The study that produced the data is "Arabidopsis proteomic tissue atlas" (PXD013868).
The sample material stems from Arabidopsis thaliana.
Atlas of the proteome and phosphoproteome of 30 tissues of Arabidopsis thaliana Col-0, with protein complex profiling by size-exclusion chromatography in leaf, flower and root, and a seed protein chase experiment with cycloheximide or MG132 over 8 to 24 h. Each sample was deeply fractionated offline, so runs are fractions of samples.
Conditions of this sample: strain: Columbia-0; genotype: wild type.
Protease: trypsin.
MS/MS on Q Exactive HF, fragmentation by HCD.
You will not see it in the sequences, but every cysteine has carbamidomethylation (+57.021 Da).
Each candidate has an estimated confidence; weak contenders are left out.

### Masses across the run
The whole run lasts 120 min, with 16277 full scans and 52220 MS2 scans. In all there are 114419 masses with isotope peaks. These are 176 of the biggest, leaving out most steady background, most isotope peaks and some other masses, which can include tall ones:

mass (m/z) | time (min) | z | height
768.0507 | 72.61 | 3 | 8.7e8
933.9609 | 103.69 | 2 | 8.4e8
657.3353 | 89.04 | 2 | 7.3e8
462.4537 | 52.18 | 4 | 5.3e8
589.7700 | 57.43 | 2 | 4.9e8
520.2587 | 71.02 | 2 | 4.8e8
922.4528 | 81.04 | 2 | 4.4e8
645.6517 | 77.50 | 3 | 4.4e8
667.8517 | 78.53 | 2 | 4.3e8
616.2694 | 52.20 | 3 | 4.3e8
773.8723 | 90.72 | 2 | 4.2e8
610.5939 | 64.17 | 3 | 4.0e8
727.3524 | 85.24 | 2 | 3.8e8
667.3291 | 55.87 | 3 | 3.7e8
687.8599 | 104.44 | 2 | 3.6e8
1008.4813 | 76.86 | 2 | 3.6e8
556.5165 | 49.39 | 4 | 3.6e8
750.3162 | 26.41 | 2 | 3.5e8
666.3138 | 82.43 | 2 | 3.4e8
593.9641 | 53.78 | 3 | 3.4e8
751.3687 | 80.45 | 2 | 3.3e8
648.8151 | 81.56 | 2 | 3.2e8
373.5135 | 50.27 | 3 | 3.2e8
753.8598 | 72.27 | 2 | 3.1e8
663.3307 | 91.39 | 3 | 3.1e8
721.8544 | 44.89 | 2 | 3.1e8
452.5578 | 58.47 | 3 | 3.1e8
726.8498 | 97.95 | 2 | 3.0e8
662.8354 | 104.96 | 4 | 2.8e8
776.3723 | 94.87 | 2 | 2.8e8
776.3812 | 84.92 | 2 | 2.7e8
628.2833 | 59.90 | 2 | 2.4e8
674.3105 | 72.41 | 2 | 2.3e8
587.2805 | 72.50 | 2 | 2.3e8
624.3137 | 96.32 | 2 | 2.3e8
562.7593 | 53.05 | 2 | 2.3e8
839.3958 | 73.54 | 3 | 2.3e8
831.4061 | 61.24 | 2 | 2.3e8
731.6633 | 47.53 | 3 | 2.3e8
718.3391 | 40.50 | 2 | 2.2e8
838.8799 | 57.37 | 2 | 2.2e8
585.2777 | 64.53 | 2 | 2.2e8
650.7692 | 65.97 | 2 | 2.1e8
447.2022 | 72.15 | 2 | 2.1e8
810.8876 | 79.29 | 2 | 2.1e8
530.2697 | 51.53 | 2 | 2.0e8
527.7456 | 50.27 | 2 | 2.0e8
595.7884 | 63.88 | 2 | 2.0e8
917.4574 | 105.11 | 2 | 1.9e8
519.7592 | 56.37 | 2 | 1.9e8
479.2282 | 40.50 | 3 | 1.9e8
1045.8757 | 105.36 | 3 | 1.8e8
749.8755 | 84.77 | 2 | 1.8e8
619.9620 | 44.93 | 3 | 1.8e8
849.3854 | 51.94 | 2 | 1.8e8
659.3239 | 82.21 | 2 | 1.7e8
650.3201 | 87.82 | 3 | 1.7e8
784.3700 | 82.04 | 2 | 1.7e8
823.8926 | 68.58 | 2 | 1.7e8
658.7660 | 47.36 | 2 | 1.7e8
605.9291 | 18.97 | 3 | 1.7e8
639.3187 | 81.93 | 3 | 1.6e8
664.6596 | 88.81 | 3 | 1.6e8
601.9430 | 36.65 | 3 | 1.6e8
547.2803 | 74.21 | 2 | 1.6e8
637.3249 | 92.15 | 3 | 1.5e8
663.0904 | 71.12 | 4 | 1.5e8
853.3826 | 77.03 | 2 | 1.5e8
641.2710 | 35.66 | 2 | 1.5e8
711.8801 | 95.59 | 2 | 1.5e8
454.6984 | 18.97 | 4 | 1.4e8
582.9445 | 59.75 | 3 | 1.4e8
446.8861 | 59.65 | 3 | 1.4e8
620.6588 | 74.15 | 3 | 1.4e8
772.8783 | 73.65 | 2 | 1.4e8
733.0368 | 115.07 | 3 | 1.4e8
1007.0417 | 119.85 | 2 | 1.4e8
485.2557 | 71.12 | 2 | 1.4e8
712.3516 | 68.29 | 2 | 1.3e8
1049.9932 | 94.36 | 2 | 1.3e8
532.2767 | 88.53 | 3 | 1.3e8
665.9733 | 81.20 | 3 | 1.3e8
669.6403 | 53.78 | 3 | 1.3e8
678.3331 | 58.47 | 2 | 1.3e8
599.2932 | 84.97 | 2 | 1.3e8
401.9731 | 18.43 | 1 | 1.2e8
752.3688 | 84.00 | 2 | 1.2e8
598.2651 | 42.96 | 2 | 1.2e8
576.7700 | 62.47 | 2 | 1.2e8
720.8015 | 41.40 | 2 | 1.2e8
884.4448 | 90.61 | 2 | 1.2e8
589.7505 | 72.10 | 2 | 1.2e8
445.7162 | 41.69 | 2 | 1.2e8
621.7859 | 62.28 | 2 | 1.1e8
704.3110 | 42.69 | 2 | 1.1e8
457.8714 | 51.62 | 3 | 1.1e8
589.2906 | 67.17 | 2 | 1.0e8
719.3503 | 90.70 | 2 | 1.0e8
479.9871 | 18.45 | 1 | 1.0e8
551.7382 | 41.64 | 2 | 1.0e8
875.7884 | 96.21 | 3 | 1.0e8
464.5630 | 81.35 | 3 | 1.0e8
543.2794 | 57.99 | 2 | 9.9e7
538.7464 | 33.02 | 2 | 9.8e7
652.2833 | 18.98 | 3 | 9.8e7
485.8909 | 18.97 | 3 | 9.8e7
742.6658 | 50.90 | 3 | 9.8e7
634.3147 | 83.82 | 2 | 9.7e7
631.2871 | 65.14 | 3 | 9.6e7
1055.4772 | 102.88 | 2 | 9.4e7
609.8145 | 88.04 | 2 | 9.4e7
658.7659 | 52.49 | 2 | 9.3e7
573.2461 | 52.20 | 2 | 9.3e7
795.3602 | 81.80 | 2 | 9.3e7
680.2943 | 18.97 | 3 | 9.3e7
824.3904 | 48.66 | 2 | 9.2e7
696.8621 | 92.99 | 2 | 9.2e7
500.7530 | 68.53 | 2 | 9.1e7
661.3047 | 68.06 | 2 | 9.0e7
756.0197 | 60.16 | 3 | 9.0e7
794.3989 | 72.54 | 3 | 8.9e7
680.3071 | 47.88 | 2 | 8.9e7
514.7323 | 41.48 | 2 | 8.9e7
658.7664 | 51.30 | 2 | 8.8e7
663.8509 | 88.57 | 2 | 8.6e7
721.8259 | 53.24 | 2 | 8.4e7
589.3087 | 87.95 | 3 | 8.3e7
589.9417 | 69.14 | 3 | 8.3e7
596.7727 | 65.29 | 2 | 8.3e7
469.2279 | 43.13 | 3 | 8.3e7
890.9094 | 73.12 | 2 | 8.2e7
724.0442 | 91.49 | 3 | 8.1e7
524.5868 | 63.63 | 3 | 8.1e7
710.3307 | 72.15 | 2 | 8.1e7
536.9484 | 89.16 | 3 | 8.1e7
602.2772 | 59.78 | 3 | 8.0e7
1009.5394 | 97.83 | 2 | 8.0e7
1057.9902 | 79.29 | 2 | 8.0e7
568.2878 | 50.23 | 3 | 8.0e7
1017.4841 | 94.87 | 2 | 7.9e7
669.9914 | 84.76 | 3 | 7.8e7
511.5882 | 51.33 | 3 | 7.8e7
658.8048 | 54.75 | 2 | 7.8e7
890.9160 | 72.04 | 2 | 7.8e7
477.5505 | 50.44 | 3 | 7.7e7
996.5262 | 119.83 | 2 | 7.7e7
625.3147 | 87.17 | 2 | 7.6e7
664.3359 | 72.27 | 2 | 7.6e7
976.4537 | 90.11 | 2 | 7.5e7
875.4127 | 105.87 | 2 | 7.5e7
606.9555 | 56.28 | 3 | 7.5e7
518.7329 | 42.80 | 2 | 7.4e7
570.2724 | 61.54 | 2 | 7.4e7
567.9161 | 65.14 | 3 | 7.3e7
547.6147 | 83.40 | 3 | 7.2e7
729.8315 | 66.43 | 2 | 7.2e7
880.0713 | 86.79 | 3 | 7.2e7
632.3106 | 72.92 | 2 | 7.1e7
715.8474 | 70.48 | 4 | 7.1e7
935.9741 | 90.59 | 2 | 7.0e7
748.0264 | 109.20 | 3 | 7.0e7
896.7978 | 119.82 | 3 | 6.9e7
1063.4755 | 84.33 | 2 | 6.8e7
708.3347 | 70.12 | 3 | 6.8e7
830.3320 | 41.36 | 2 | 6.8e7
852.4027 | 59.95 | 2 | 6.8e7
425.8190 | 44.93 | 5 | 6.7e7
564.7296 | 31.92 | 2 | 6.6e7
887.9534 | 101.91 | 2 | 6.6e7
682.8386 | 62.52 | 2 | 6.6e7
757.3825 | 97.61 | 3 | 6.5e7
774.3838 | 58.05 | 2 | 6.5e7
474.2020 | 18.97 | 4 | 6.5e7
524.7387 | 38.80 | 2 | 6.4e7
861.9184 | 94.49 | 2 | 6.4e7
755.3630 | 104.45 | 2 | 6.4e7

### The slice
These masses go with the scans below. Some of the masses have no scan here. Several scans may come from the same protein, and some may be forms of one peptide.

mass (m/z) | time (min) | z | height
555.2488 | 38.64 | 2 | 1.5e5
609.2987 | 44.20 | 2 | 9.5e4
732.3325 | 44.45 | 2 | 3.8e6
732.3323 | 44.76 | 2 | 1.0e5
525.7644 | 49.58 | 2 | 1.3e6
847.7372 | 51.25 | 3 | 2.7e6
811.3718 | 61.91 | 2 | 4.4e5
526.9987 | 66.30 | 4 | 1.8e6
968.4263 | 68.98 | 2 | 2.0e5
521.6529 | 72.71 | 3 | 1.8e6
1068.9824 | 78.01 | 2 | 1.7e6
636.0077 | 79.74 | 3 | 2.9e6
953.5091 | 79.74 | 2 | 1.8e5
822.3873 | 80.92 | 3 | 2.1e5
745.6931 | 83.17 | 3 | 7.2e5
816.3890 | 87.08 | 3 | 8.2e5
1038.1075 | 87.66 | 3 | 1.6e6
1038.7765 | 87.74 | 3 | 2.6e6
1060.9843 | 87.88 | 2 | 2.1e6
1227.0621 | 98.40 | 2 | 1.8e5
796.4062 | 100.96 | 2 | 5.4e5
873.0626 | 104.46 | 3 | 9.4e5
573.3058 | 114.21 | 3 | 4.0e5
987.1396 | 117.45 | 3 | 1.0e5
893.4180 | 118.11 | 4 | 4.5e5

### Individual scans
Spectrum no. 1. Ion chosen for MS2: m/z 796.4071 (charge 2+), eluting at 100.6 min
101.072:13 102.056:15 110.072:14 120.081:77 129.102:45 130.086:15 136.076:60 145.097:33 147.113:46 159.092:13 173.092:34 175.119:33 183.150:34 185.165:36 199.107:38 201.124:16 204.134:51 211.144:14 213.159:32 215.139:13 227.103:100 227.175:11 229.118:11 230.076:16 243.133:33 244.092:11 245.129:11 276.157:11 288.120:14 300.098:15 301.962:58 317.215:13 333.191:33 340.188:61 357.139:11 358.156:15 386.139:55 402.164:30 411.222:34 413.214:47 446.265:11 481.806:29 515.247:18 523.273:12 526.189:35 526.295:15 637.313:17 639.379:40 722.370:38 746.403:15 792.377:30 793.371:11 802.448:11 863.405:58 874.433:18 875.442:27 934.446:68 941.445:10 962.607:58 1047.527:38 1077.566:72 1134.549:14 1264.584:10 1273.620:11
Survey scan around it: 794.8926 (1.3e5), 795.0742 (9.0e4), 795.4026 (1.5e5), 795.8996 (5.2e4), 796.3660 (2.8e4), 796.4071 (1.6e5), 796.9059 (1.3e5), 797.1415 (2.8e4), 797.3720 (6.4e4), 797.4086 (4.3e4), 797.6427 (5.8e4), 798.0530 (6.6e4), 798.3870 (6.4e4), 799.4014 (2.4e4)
Interpretation: TADNINQLFEEIGK 90%
Ion assignments: 101.072 [Q immonium], 102.056 [E immonium], 120.081 [F immonium], 129.102 [y1-H2O+], 130.086 [y1-NH3+], 145.097 [a2+], 147.113 [y1+], 173.092 [b2+], 204.134 [y2+], 288.120 [b3+], 317.215 [y3+], 402.164 [b4+], 446.265 [y4+], 515.247 [b5+], 722.370 [y6+], 1077.566 [y9+]

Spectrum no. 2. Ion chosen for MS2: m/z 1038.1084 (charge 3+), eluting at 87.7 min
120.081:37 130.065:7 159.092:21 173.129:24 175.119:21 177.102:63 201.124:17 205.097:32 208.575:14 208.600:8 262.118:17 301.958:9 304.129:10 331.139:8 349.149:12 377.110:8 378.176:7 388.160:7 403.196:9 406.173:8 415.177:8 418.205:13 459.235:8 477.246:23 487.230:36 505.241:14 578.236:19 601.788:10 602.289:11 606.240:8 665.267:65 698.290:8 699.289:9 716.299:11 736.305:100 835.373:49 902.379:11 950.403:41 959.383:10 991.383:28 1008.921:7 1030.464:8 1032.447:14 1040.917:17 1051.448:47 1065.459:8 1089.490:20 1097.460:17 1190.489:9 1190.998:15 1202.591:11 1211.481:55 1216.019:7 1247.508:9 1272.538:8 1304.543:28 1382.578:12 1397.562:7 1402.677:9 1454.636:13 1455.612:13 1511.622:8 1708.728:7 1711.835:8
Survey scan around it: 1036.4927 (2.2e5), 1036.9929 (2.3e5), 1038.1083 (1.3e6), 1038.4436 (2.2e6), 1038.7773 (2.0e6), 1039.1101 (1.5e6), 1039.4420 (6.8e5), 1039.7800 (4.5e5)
Interpretation: GFGSGVNNWIVHM[Oxidation]EGGGWCTDVASCNER 99%
Ion assignments: 120.081 [F immonium], 159.092 [W immonium], 175.119 [y1+], 177.102 [a2+], 205.097 [b2+], 262.118 [b3+], 331.139 [b4-H2O+], 349.149 [b4+], 377.110 [internal CTD], 378.176 [a5+], 388.160 [b5-H2O+], 406.173 [b5+], 418.205 [y3+], 477.246 [a6+], 487.230 [b6-H2O+], 505.241 [b6+], 578.236 [y4+], 606.240 [y10++], 665.267 [y5+], 699.289 [y11++], 716.299 [b8-NH3+], 736.305 [y6+], 835.373 [y7+], 902.379 [b9-NH3+], 950.403 [y8+], 959.383 [y17-CH4SO++], 991.383 [y17++], 1008.921 [y18-CH4SO++], 1040.917 [y18++], 1051.448 [y9+], 1065.459 [y19-CH4SO++], 1097.460 [y19++], 1190.489 [y20++], 1190.998 [y20++ 13C], 1211.481 [y10+], 1216.019 [b23-NH3++], 1272.538 [y22-CH4SO++], 1304.543 [y22++], 1382.578 [y24++], 1397.562 [y11+]

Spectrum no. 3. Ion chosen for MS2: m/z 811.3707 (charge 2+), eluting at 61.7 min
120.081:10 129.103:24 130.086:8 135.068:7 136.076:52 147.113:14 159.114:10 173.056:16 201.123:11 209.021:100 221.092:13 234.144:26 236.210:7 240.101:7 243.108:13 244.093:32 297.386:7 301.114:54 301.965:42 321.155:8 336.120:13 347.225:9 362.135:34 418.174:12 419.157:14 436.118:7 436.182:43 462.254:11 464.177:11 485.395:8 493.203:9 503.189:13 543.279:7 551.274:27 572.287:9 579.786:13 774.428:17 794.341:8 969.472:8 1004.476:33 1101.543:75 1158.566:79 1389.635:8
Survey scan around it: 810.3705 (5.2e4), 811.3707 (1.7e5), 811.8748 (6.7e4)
Interpretation: DGAGYGPN[Deamidated]DAQLDLSK 95%
Ion assignments: 129.103 [y1-H2O+], 130.086 [y1-NH3+], 136.076 [Y immonium], 147.113 [y1+], 173.056 [b2+], 201.123 [internal LS], 221.092 [internal GY], 234.144 [y2+], 244.093 [b3+], 301.114 [b4+], 347.225 [y3+], 436.182 [a5+], 462.254 [y4+], 464.177 [b5+], 503.189 [b6-H2O+], 551.274 [y10++], 579.786 [y11++], 774.428 [y7+], 1101.543 [y10+], 1158.566 [y11+]

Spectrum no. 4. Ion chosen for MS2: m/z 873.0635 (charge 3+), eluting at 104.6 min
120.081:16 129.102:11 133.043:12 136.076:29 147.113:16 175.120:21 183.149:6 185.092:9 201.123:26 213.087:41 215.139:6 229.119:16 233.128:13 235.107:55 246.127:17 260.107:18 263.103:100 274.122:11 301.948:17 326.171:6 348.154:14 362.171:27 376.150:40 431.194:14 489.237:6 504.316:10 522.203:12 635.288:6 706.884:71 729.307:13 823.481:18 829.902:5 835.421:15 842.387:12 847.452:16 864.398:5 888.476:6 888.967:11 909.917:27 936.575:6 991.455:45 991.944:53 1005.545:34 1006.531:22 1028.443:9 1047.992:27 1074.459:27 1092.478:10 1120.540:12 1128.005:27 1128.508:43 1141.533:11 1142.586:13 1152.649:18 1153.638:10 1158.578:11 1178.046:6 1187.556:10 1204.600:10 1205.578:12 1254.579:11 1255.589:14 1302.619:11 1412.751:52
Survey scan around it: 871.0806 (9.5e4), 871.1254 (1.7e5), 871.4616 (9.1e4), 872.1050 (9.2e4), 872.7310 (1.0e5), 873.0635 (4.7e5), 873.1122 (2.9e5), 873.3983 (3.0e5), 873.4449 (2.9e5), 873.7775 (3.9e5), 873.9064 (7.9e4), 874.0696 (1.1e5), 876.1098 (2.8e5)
Interpretation: DFVCLYCNELCHPFSSLEAVR with an M+1 precursor 99%
Ion assignments: 120.081 [F immonium], 133.043 [C(cam) immonium], 136.076 [Y immonium], 175.120 [y1+], 235.107 [a2+], 263.103 [b2+], 362.171 [b3+], 522.203 [b4+], 635.288 [b5+], 829.902 [y14++], 909.917 [y15++], 991.455 [y16++], 1005.545 [y9+], 1047.992 [y17++], 1128.005 [y18++], 1128.508 [y18++ 13C], 1142.586 [y10+], 1302.619 [y11+]

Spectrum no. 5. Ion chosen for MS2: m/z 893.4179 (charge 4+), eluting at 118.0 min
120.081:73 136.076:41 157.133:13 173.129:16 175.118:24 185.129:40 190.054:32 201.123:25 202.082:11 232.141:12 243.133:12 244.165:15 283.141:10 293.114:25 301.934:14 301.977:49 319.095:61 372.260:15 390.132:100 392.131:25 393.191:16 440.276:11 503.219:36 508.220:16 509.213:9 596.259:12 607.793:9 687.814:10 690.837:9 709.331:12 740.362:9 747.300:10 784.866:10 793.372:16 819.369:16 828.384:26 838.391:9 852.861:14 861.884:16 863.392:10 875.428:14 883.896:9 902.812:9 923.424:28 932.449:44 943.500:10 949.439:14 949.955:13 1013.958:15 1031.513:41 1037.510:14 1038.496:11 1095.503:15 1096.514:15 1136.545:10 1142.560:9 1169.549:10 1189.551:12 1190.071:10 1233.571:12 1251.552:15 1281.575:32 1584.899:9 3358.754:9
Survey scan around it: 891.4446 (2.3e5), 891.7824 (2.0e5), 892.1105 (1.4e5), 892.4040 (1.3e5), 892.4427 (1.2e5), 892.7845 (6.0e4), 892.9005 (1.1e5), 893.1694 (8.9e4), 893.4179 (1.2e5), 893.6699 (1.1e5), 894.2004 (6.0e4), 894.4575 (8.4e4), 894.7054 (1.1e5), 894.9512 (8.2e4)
Interpretation: STTTSHGFLVN[Deamidated]SFYELESAFVDYNNNSGDKPK with an M+1 precursor 65%; STTTSHGFLVNSFYELESAFVDYNNNSGDKPK with an M+2 precursor 20%
Either deamidation, or the instrument picked a heavier isotope.
Ion assignments, assuming the first: 120.081 [F immonium], 136.076 [Y immonium], 244.165 [y2+], 372.260 [y3+], 690.837 [b13++], 784.866 [y14++], 819.369 [b8+], 828.384 [y15++], 883.896 [y16-H2O++], 932.449 [b9+], 949.439 [y17++], 1013.958 [y18++], 1031.513 [b10+], 1095.503 [y19++], 1136.545 [y10+], 1233.571 [b12+], 1251.552 [y11+]

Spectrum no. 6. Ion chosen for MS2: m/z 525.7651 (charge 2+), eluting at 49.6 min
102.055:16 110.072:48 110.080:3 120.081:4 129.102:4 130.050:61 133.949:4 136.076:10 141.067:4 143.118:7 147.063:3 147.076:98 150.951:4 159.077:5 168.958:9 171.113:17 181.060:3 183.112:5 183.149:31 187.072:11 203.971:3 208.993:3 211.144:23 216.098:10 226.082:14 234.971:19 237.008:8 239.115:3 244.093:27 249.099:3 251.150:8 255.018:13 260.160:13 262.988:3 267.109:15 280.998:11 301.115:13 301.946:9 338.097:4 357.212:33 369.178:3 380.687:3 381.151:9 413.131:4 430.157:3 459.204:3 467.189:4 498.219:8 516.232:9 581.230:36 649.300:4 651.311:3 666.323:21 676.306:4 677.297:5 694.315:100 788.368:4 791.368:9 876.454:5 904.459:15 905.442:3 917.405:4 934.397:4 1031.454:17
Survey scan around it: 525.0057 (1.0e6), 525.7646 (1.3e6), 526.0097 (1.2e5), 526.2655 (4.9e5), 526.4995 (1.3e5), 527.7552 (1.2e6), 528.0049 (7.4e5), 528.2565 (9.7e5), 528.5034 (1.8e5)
Interpretation: HEAENLPIQ 99%
Ion assignments: 102.055 [E immonium], 110.072 [H immonium], 130.050 [y1-NH3+], 147.076 [y1+], 183.149 [internal LP-CO], 211.144 [internal LP], 216.098 [internal EN-CO], 226.082 [internal EN-H2O], 239.115 [a2+], 244.093 [internal EN], 249.099 [b2-H2O+], 260.160 [y2+], 267.109 [b2+], 357.212 [y3+], 467.189 [b4+], 581.230 [b5+], 666.323 [a6+], 676.306 [b6-H2O+], 694.315 [b6+], 791.368 [b7+], 876.454 [a8+], 904.459 [b8+]

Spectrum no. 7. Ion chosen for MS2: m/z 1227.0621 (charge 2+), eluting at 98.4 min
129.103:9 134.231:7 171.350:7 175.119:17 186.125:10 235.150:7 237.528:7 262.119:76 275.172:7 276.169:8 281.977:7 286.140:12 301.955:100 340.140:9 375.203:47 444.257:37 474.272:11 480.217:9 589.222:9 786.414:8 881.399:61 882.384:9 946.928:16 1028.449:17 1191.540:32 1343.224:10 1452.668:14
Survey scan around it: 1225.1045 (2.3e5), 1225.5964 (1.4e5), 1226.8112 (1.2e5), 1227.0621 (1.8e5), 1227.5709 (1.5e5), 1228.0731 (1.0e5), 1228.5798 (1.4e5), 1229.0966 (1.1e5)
Interpretation: FNIVSPGADM[Oxidation]TIYFPYSEETR 90%
Ion assignments: 175.119 [y1+], 262.119 [b2+], 276.169 [y2+], 375.203 [b3+], 474.272 [b4+], 786.414 [b8+], 881.399 [y7+], 946.928 [y16++], 1191.540 [y9+]

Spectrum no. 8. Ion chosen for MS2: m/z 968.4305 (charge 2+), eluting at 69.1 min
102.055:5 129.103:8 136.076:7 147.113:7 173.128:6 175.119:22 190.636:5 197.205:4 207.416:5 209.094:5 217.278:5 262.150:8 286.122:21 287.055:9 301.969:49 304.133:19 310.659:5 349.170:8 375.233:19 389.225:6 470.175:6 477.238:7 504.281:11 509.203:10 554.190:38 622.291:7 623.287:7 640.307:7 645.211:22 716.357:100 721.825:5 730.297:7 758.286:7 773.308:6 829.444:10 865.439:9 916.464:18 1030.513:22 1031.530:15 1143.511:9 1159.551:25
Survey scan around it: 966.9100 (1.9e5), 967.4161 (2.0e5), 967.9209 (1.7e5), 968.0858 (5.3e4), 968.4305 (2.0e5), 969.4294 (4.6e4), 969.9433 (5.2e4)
Interpretation: EPECM[Oxidation]IENSLPDESLR with an M+1 precursor 99%
Ion assignments: 102.055 [a1+], 175.119 [y1+], 209.094 [b2-H2O+], 375.233 [y3+], 504.281 [y4+], 645.211 [b5-H2O+], 716.357 [y6+], 758.286 [b6-H2O+], 829.444 [y7+], 916.464 [y8+], 1030.513 [y9+], 1159.551 [y10+]

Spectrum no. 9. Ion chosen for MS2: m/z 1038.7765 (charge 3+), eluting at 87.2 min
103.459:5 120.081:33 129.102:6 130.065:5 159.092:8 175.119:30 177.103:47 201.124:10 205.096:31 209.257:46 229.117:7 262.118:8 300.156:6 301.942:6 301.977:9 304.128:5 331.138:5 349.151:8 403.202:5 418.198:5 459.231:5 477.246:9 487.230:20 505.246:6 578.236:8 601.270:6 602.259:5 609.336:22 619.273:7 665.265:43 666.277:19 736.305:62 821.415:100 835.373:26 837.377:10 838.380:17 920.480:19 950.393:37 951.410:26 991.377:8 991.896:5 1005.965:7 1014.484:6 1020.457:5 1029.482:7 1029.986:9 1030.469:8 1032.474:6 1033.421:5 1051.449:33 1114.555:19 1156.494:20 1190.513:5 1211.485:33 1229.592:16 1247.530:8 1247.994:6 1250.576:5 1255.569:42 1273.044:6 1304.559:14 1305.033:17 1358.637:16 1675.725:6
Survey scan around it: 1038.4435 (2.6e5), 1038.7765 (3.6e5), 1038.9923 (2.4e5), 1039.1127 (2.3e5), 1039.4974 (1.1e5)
Interpretation: GFGSGVNNWIVHM[Oxidation]EGGGWCTDVASCNER with an M+2 precursor 80%; GFGSGVNNWIVHMEGGGW[Oxidation]CTDVASCNER with an M+2 precursor 15%
Too few site-determining ions to place the modification firmly.
Ion assignments, assuming the first: 120.081 [F immonium], 159.092 [W immonium], 175.119 [y1+], 177.103 [a2+], 205.096 [b2+], 262.118 [b3+], 331.138 [b4-H2O+], 349.151 [b4+], 418.198 [y3+], 477.246 [a6+], 487.230 [b6-H2O+], 505.246 [b6+], 578.236 [y4+], 601.270 [b7-H2O+], 602.259 [b7-NH3+], 619.273 [b7+], 665.265 [y5+], 736.305 [y6+], 835.373 [y7+], 950.393 [y8+], 951.410 [b18++], 991.377 [y17++], 1014.484 [b10-H2O+], 1032.474 [b10+], 1033.421 [y9-H2O+], 1051.449 [y9+], 1190.513 [y20++], 1211.485 [y10+], 1247.530 [y21++], 1304.559 [y22++]

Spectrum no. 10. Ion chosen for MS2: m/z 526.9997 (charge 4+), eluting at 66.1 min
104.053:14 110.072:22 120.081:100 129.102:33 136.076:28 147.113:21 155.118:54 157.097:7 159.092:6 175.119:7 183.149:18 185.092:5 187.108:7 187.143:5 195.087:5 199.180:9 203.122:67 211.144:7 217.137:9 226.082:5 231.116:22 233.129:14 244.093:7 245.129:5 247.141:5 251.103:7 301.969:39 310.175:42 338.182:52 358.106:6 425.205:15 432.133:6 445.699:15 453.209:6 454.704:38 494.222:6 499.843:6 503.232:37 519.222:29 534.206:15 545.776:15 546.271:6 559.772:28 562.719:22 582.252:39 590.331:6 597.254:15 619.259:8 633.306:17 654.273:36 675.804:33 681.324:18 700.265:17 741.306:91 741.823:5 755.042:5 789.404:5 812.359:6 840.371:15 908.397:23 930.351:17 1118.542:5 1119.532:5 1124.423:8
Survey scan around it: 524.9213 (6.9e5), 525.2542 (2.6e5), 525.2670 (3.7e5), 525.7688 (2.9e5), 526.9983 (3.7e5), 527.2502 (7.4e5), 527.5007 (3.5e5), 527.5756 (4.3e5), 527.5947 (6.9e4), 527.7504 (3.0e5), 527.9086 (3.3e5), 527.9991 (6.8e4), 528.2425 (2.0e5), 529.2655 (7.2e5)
Interpretation: GVHFHN[Deamidated]SQPLFVSGGDDYK 75%; GVHFHNSQ[Deamidated]PLFVSGGDDYK 15%
Too few site-determining ions to place the modification firmly.
Ion assignments, assuming the first: 110.072 [H immonium], 120.081 [F immonium], 129.102 [a2+], 136.076 [Y immonium], 147.113 [y1+], 157.097 [b2+], 183.149 [internal PL-CO], 187.108 [internal VS], 211.144 [internal PL], 247.141 [internal FV], 310.175 [y2+], 425.205 [y3+], 445.699 [b8-H2O++], 454.704 [b8++], 494.222 [y9++], 503.232 [b9++], 559.772 [b10++], 597.254 [y5+], 633.306 [b11++], 654.273 [y6+], 741.306 [y7+], 840.371 [y8+], 908.397 [b8+], 1118.542 [b10+]

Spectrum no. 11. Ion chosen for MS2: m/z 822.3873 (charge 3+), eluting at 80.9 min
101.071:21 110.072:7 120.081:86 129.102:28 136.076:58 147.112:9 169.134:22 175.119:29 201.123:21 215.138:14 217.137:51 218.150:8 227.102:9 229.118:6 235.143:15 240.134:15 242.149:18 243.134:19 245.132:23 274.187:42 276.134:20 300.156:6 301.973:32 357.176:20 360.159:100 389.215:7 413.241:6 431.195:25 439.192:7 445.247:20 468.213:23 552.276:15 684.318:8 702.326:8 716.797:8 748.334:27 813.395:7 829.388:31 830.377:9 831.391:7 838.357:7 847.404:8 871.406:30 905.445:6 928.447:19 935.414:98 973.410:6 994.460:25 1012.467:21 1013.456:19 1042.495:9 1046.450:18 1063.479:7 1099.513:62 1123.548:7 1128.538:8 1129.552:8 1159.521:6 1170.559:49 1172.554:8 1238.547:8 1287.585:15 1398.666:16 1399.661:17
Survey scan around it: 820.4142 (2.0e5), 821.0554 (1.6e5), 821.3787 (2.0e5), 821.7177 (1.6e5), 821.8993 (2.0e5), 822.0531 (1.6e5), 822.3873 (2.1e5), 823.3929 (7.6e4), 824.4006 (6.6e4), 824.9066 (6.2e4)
Interpretation: EKLSEDFYFQIQPTEM[Oxidation]QDAK with an M+2 precursor 99%
Ion assignments: 101.071 [Q immonium], 120.081 [F immonium], 129.102 [y1-H2O+], 136.076 [Y immonium], 147.112 [y1+], 201.123 [y2-NH3+], 218.150 [y2+], 240.134 [b2-H2O+], 242.149 [internal QI], 276.134 [internal FQ], 360.159 [y6-H2O++], 389.215 [internal FQI], 468.213 [y8++], 684.318 [b6-H2O+], 702.326 [b6+], 813.395 [b13++], 831.391 [b7-H2O+], 838.357 [y7+], 928.447 [b15++], 935.414 [y8+], 994.460 [b8-H2O+], 1012.467 [b8+], 1046.450 [y9-NH3+], 1063.479 [y9+], 1159.521 [b9+], 1287.585 [b10+]

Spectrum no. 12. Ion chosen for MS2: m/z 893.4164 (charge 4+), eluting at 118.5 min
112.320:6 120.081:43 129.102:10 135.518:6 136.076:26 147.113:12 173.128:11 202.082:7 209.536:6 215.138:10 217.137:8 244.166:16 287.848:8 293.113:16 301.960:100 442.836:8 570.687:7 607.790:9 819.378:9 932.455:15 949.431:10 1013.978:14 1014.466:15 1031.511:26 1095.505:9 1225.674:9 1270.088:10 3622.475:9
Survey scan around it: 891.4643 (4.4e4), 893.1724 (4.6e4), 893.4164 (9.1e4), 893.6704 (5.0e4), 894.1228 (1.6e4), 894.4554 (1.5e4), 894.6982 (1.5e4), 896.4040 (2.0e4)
Interpretation: STTTSHGFLVN[Deamidated]SFYELESAFVDYNNNSGDKPK with an M+1 precursor 40%; STTTSHGFLVNSFYELESAFVDYNNNSGDKPK with an M+2 precursor 20%; STTTSHGFLVNSFYELESAFVDYNN[Deamidated]NSGDKPK with an M+1 precursor 10%; STTTSHGFLVNSFYELESAFVDYN[Deamidated]NNSGDKPK with an M+1 precursor 10%; another sequence or form 20%
Either deamidation, or the instrument picked a heavier isotope.
Ion assignments, assuming the first: 120.081 [F immonium], 129.102 [y1-H2O+], 136.076 [Y immonium], 147.113 [y1+], 202.082 [internal NS], 244.166 [y2+], 293.113 [internal YE], 819.378 [b8+], 932.455 [b9+], 949.431 [y17++], 1013.978 [y18++], 1031.511 [b10+], 1095.505 [y19++], 1270.088 [y22++]

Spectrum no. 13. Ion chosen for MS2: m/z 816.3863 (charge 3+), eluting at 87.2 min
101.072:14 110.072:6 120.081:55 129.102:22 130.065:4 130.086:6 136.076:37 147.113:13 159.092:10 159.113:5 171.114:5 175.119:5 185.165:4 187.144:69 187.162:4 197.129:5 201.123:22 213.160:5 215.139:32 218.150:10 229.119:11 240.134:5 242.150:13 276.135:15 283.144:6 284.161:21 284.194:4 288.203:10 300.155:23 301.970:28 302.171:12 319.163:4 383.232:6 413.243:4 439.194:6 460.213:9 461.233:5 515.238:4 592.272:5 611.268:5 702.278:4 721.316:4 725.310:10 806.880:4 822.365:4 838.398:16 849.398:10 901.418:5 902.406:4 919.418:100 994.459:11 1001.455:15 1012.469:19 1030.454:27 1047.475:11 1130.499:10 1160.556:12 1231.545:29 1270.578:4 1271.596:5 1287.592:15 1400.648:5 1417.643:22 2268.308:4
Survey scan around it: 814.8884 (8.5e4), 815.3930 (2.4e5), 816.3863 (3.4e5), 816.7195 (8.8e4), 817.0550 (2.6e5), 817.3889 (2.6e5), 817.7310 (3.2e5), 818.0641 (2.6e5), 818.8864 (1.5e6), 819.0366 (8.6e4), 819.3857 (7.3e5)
Interpretation: EKLSEDFYFQIQPTEMQDAK 99%
Ion assignments: 101.072 [Q immonium], 120.081 [F immonium], 129.102 [y1-H2O+], 130.086 [y1-NH3+], 136.076 [Y immonium], 147.113 [y1+], 201.123 [y2-NH3+], 218.150 [y2+], 240.134 [b2-H2O+], 242.150 [internal QI], 276.135 [internal FQ], 439.194 [internal YFQ], 460.213 [y8++], 461.233 [y4+], 515.238 [y9-H2O++], 592.272 [y5+], 702.278 [internal PTEMQD], 721.316 [y6+], 822.365 [y7+], 849.398 [b7+], 901.418 [y8-H2O+], 919.418 [y8+], 994.459 [b8-H2O+], 1012.469 [b8+], 1030.454 [y9-NH3+], 1047.475 [y9+], 1160.556 [y10+], 1270.578 [b10-NH3+], 1271.596 [y11-NH3+], 1287.592 [b10+]
Another precursor seems to contribute: TISVTEYLNYEDGK (2+, m/z 816.39): 215.139 [b2+], 302.171 [b3+], 319.163 [y3+], 611.268 [y5+], 725.310 [y6+], 838.398 [y7+], 1001.455 [y8+], 1130.499 [y9+], 1231.545 [y10+], 1417.643 [y12+]

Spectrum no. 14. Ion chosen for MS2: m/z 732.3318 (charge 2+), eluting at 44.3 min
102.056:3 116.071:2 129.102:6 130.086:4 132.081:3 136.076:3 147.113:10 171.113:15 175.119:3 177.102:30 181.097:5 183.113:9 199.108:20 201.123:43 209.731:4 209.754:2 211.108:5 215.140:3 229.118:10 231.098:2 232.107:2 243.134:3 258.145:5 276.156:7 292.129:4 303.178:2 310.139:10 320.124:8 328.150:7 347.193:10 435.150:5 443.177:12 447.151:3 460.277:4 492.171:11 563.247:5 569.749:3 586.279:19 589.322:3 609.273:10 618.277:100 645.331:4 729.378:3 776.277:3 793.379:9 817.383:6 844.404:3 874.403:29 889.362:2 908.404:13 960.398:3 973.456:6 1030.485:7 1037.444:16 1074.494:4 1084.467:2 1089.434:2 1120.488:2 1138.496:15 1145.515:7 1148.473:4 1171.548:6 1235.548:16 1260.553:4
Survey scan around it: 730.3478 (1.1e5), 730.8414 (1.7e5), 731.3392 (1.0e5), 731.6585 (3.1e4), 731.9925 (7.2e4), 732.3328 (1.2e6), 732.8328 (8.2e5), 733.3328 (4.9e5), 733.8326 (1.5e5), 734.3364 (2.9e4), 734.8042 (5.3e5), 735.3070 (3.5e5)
Interpretation: EVPTEDGM[Oxidation]ELAEK 99%
Ion assignments: 102.056 [a1+], 129.102 [y1-H2O+], 130.086 [y1-NH3+], 147.113 [y1+], 171.113 [internal PT-CO], 181.097 [internal PT-H2O], 199.108 [internal PT], 201.123 [a2+], 211.108 [b2-H2O+], 215.140 [internal EL-CO], 229.118 [b2+], 231.098 [internal TE], 243.134 [internal EL], 258.145 [y2-H2O+], 276.156 [y2+], 310.139 [internal PTE-H2O], 328.150 [internal PTE], 347.193 [y3+], 443.177 [internal PTED], 460.277 [y4+], 569.749 [y10++], 586.279 [y11-CH4SO++], 589.322 [y5+], 609.273 [y11-H2O++], 618.277 [y11++], 729.378 [y7-CH4SO+], 793.379 [y7+], 844.404 [y8-CH4SO+], 908.404 [y8+], 1037.444 [y9+], 1074.494 [y10-CH4SO+], 1120.488 [y10-H2O+], 1138.496 [y10+], 1171.548 [y11-CH4SO+], 1235.548 [y11+]

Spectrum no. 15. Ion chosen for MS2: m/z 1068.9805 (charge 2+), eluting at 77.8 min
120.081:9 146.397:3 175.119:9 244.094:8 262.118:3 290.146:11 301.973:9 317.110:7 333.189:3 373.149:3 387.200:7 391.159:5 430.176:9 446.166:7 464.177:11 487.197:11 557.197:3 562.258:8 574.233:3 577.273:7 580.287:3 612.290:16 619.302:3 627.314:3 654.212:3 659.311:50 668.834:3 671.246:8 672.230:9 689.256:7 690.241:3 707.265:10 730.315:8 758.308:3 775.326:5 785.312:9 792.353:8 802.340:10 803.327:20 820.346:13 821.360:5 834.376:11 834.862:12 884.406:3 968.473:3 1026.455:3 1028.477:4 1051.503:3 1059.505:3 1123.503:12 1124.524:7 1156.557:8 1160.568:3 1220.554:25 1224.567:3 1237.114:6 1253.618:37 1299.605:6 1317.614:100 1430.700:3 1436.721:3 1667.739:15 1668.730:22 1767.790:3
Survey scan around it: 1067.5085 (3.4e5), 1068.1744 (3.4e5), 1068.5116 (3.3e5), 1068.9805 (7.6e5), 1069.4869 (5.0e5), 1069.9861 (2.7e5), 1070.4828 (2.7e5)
Interpretation: ENFGGSDLPPPPM[Oxidation]YTLDDR 99%
Ion assignments: 120.081 [F immonium], 175.119 [y1+], 244.094 [b2+], 262.118 [internal NF], 290.146 [y2+], 317.110 [internal GGSD], 373.149 [b3-H2O+], 391.159 [b3+], 430.176 [b4-H2O+], 487.197 [b5-H2O+], 562.258 [y9++], 619.302 [y5+], 627.314 [y11-CH4SO++], 659.311 [y11++], 689.256 [b7-H2O+], 690.241 [b7-NH3+], 707.265 [b7+], 792.353 [a8+], 802.340 [b8-H2O+], 803.327 [b8-NH3+], 820.346 [b8+], 1026.455 [y8+], 1059.505 [y9-CH4SO+], 1123.503 [y9+], 1156.557 [y10-CH4SO+], 1220.554 [y10+], 1253.618 [y11-CH4SO+], 1299.605 [y11-H2O+], 1317.614 [y11+], 1430.700 [y12+]

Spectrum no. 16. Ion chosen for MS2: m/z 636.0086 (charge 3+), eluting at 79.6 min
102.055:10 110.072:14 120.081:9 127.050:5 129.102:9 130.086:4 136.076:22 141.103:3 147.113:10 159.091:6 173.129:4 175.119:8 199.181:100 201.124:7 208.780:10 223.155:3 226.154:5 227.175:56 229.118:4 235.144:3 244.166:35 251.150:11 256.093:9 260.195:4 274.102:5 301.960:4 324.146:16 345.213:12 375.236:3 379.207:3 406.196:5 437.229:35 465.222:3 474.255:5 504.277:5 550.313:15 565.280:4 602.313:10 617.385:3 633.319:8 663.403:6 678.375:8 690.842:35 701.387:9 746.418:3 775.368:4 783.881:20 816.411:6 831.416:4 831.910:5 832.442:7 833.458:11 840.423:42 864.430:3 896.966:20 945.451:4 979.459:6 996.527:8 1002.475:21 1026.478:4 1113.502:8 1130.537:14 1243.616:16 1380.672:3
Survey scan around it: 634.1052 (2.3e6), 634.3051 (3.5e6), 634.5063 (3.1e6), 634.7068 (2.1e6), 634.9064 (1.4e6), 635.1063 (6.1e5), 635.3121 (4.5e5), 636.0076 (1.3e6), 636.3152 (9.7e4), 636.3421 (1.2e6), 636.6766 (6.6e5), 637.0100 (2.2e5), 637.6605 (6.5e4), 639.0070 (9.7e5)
Interpretation: ILIWHLQGEDVQETPK 99%
Ion assignments: 102.055 [E immonium], 110.072 [H immonium], 129.102 [y1-H2O+], 130.086 [y1-NH3+], 147.113 [y1+], 159.091 [W immonium], 199.181 [a2+], 223.155 [internal HL-CO], 226.154 [y2-H2O+], 227.175 [b2+], 229.118 [y4-NH3++], 244.166 [y2+], 251.150 [internal HL], 324.146 [internal WH], 345.213 [y3+], 379.207 [internal HLQ], 437.229 [internal IWH], 474.255 [y4+], 550.313 [internal LIWH], 602.313 [y5+], 663.403 [b5+], 690.842 [y12++], 701.387 [y6+], 775.368 [y13-NH3++], 783.881 [y13++], 816.411 [y7+], 831.416 [y14-H2O++], 831.910 [y14-NH3++], 840.423 [y14++], 896.966 [y15++], 945.451 [y8+], 1002.475 [y9+], 1113.502 [y10-NH3+], 1130.537 [y10+], 1243.616 [y11+], 1380.672 [y12+]

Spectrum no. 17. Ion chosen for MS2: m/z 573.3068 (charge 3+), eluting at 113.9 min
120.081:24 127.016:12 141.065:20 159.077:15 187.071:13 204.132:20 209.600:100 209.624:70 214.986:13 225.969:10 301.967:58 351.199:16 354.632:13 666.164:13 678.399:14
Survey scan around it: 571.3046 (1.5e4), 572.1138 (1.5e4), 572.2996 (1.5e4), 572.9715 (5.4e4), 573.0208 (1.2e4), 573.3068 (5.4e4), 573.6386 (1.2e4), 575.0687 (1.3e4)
Interpretation: ADDNLM[Oxidation]LLHTILFGK with an M+1 precursor 50%; another sequence or form 50%
Ion assignments: 120.081 [F immonium], 159.077 [a2+], 187.071 [b2+], 204.132 [y2+], 351.199 [y3+]

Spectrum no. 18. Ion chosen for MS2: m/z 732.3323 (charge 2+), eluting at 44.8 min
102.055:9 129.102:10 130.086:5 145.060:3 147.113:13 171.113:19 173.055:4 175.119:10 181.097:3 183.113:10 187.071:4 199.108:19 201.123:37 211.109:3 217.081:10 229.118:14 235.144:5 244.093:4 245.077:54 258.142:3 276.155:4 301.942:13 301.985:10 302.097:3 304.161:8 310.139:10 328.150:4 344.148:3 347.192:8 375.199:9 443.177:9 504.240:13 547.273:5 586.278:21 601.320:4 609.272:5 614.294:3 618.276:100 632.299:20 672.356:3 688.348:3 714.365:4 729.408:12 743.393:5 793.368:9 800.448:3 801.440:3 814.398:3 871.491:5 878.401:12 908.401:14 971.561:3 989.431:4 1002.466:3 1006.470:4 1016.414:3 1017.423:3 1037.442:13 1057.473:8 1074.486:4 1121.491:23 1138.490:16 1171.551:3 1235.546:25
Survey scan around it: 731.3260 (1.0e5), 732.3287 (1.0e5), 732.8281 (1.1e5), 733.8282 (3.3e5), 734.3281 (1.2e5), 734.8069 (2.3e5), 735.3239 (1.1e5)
Same precursor as scan 14. Shared peaks include that scan's y2+, y3+, y7+, y8+, y9+, y10+, y11+ and y11++.
Interpretation: EVPTEDGM[Oxidation]ELAEK 99%
Ion assignments: 102.055 [a1+], 129.102 [y1-H2O+], 130.086 [y1-NH3+], 145.060 [internal DG-CO], 147.113 [y1+], 171.113 [internal PT-CO], 173.055 [internal DG], 181.097 [internal PT-H2O], 199.108 [internal PT], 201.123 [a2+], 211.109 [b2-H2O+], 229.118 [b2+], 258.142 [y2-H2O+], 276.155 [y2+], 302.097 [internal EDG], 310.139 [internal PTE-H2O], 328.150 [internal PTE], 347.192 [y3+], 443.177 [internal PTED], 586.278 [y11-CH4SO++], 609.272 [y11-H2O++], 618.276 [y11++], 672.356 [y6-CH4SO+], 793.368 [y7+], 908.401 [y8+], 1037.442 [y9+], 1138.490 [y10+], 1171.551 [y11-CH4SO+], 1235.546 [y11+]
Another precursor seems to contribute: DEVDQM[Oxidation]VQEAER (2+, m/z 732.81): 175.119 [y1+], 245.077 [b2+], 304.161 [y2+], 375.199 [y3+], 504.240 [y4+], 632.299 [y5+], 878.401 [y7+], 1121.491 [y9+]

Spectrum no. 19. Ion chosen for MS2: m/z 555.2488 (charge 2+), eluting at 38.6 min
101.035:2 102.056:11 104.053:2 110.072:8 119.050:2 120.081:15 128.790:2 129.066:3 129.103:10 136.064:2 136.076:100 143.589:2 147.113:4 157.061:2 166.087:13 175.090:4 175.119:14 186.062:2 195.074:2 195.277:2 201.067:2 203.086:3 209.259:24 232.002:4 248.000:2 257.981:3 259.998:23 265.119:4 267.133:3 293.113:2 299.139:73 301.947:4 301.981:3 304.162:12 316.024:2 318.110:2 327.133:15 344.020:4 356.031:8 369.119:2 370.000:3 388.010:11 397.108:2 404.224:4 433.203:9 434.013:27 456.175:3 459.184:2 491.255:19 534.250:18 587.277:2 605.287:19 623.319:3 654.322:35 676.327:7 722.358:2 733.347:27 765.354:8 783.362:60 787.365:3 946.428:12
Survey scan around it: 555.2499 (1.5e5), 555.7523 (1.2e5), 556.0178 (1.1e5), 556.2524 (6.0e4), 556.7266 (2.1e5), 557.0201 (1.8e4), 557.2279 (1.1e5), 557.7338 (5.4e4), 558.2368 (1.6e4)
Interpretation: YYEYSTQR 99%
Ion assignments: 102.056 [E immonium], 136.076 [Y immonium], 175.119 [y1+], 265.119 [internal YE-CO], 293.113 [internal YE], 299.139 [a2+], 327.133 [b2+], 404.224 [y3+], 456.175 [b3+], 491.255 [y4+], 654.322 [y5+], 765.354 [y6-H2O+], 783.362 [y6+], 946.428 [y7+]

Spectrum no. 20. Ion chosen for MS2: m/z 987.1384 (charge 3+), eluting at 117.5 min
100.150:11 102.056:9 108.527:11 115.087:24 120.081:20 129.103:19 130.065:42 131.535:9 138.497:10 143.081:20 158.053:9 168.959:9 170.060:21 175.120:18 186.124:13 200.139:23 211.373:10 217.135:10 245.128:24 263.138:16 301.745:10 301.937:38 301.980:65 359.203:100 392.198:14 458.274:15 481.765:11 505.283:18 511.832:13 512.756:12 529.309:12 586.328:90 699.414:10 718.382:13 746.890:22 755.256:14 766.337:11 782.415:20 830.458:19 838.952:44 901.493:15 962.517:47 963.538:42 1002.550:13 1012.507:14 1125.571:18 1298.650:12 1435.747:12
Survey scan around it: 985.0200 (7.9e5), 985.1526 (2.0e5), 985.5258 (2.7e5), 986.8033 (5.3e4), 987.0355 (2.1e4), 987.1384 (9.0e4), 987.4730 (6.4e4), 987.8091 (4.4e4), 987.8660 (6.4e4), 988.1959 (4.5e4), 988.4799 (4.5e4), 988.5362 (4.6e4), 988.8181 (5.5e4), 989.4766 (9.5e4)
Interpretation: YIPSNTFSYYDQM[Oxidation]LDTTAMLGAVPSR with an M+2 precursor 85%; another sequence or form 15%
Ion assignments: 120.081 [F immonium], 175.120 [y1+], 245.128 [y2-NH3+], 359.203 [y3+], 458.274 [y4+], 529.309 [y5+], 586.328 [y6+], 699.414 [y7+], 830.458 [y8+], 901.493 [y9+], 1002.550 [y10+]

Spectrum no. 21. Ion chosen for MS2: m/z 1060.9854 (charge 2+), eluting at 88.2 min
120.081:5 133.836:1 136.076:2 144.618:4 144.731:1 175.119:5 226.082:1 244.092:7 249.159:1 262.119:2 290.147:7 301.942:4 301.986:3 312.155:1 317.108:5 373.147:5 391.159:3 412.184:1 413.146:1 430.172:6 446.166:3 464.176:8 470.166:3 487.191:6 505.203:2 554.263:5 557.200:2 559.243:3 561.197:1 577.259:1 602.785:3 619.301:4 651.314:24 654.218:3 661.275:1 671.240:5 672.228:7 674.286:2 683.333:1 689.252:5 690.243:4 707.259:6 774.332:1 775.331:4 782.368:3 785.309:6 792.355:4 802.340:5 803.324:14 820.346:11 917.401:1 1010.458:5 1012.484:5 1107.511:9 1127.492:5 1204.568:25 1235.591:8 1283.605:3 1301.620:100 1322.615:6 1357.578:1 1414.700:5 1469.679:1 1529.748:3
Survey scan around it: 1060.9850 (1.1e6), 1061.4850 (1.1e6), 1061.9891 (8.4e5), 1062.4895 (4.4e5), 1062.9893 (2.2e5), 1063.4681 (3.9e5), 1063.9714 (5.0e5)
Against scan 15, this peptide measures about 15.99 Da lighter. The peaks in common include scan 15's b2+, b3+, b7+, b8+, y1+, y2+ and y5+. Shifted by that mass, divided by the ion's charge: scan 15's y8+ to 1010.458, y9+ to 1107.511, y9++ to 554.263, y10+ to 1204.568, y11+ to 1301.620.
Interpretation: ENFGGSDLPPPPMYTLDDR 99%
Ion assignments: 120.081 [F immonium], 136.076 [Y immonium], 175.119 [y1+], 226.082 [b2-H2O+], 244.092 [b2+], 262.119 [internal NF], 290.147 [y2+], 317.108 [internal GGSD], 373.147 [b3-H2O+], 391.159 [b3+], 430.172 [b4-H2O+], 487.191 [b5-H2O+], 505.203 [b5+], 554.263 [y9++], 602.785 [y10++], 619.301 [y5+], 651.314 [y11++], 689.252 [b7-H2O+], 690.243 [b7-NH3+], 707.259 [b7+], 782.368 [y6+], 792.355 [a8+], 802.340 [b8-H2O+], 803.324 [b8-NH3+], 820.346 [b8+], 917.401 [b9+], 1010.458 [y8+], 1107.511 [y9+], 1204.568 [y10+], 1283.605 [y11-H2O+], 1301.620 [y11+], 1414.700 [y12+], 1529.748 [y13+]

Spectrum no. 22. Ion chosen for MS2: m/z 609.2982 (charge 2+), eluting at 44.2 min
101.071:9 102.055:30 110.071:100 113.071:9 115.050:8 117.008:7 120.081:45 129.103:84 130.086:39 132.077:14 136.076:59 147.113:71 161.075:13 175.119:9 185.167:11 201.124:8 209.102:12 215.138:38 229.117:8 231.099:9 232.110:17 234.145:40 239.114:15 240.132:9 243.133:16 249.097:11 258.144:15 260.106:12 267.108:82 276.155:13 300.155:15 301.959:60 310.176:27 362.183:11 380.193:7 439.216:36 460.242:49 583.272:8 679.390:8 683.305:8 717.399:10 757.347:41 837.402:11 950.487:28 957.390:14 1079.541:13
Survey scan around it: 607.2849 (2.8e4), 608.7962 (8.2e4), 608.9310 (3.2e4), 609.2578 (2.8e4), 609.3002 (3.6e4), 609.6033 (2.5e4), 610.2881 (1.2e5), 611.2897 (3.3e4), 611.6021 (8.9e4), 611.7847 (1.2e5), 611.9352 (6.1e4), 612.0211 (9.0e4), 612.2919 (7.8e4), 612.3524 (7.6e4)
Interpretation: HELFTEPESK with an M+1 precursor 99%
Ion assignments: 102.055 [E immonium], 110.071 [H immonium], 120.081 [F immonium], 129.103 [y1-H2O+], 130.086 [y1-NH3+], 147.113 [y1+], 215.138 [internal EL-CO], 231.099 [internal TE], 234.145 [y2+], 239.114 [a2+], 243.133 [internal EL], 249.097 [b2-H2O+], 267.108 [b2+], 362.183 [b3-H2O+], 380.193 [b3+], 460.242 [y4+], 757.347 [b6+], 837.402 [y7+], 950.487 [y8+]

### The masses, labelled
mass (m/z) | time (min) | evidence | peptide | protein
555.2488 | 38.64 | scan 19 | YYEYSTQR | At1g62020
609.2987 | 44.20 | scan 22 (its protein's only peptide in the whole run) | HELFTEPESK with an M+1 precursor | UGT90A1 (rests on one peptide)
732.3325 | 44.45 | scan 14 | EVPTEDGM[Oxidation]ELAEK | RABF1
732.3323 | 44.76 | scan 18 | EVPTEDGM[Oxidation]ELAEK | RABF1
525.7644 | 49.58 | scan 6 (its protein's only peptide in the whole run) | HEAENLPIQ | CYSD1 (rests on one peptide)
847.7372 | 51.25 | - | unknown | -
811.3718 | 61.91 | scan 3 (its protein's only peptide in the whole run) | DGAGYGPN[Deamidated]DAQLDLSK | Ureidoglycolate hydrolase (A0A654EZ82) (rests on one peptide)
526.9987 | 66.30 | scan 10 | GVHFHN[Deamidated]SQPLFVSGGDDYK (site uncertain) | At1g62020 (or a close relative)
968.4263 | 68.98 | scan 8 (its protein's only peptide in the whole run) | EPECM[Oxidation]IENSLPDESLR with an M+1 precursor | AMSH1 (rests on one peptide)
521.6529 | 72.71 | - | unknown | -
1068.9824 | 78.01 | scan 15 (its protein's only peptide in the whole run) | ENFGGSDLPPPPM[Oxidation]YTLDDR | NUP35 (rests on one peptide)
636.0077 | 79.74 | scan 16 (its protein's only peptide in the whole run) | ILIWHLQGEDVQETPK | PI4KA1 (rests on one peptide)
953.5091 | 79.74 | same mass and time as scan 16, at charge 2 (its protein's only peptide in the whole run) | ILIWHLQGEDVQETPK | PI4KA1 (rests on one peptide)
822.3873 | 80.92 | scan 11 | EKLSEDFYFQIQPTEM[Oxidation]QDAK with an M+2 precursor | SPK1
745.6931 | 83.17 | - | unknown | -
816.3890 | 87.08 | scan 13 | EKLSEDFYFQIQPTEMQDAK | SPK1
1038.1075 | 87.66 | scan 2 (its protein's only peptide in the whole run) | GFGSGVNNWIVHM[Oxidation]EGGGWCTDVASCNER | PAE7 (rests on one peptide)
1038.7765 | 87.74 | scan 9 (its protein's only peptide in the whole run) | GFGSGVNNWIVHM[Oxidation]EGGGWCTDVASCNER with an M+2 precursor (site uncertain) | PAE7 (rests on one peptide)
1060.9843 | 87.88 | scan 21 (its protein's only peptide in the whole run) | ENFGGSDLPPPPMYTLDDR | NUP35 (rests on one peptide)
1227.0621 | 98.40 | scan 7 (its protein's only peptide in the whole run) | FNIVSPGADM[Oxidation]TIYFPYSEETR | SUS3 (rests on one peptide)
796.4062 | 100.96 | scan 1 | TADNINQLFEEIGK | RABF1
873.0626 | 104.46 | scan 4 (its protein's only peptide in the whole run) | DFVCLYCNELCHPFSSLEAVR with an M+1 precursor | REIL2 (rests on one peptide)
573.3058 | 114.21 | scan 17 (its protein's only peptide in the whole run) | ADDNLM[Oxidation]LLHTILFGK with an M+1 precursor (uncertain) | DEK2, if the peptide is right (rests on one peptide)
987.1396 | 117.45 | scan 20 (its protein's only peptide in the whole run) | YIPSNTFSYYDQM[Oxidation]LDTTAMLGAVPSR with an M+2 precursor | MS3 (rests on one peptide)
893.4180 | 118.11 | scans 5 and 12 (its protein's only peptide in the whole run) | STTTSHGFLVN[Deamidated]SFYELESAFVDYNNNSGDKPK with an M+1 precursor (uncertain) | UGT90A1 (rests on one peptide)

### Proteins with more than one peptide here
- Scans 1, 14 and 18: 2 peptides of Ras-related protein RABF1 (RABF1, Q9CB01). These scans cover residues 156-168 and 180-193 of its 202 residues.
- Scans 5 and 22: 2 peptides of UDP-glycosyltransferase 90A1 (UGT90A1, Q9ZVX4). These scans cover residues 162-171 and 215-246 of its 478 residues. Scan 12 may belong here too.
- Scans 10 and 19: 2 peptides of Coatomer subunit alpha-1 (At1g62020, Q94A40). These scans cover residues 56-74 and 342-349 of its 1216 residues. 1 of the peptides could also come from a close relative.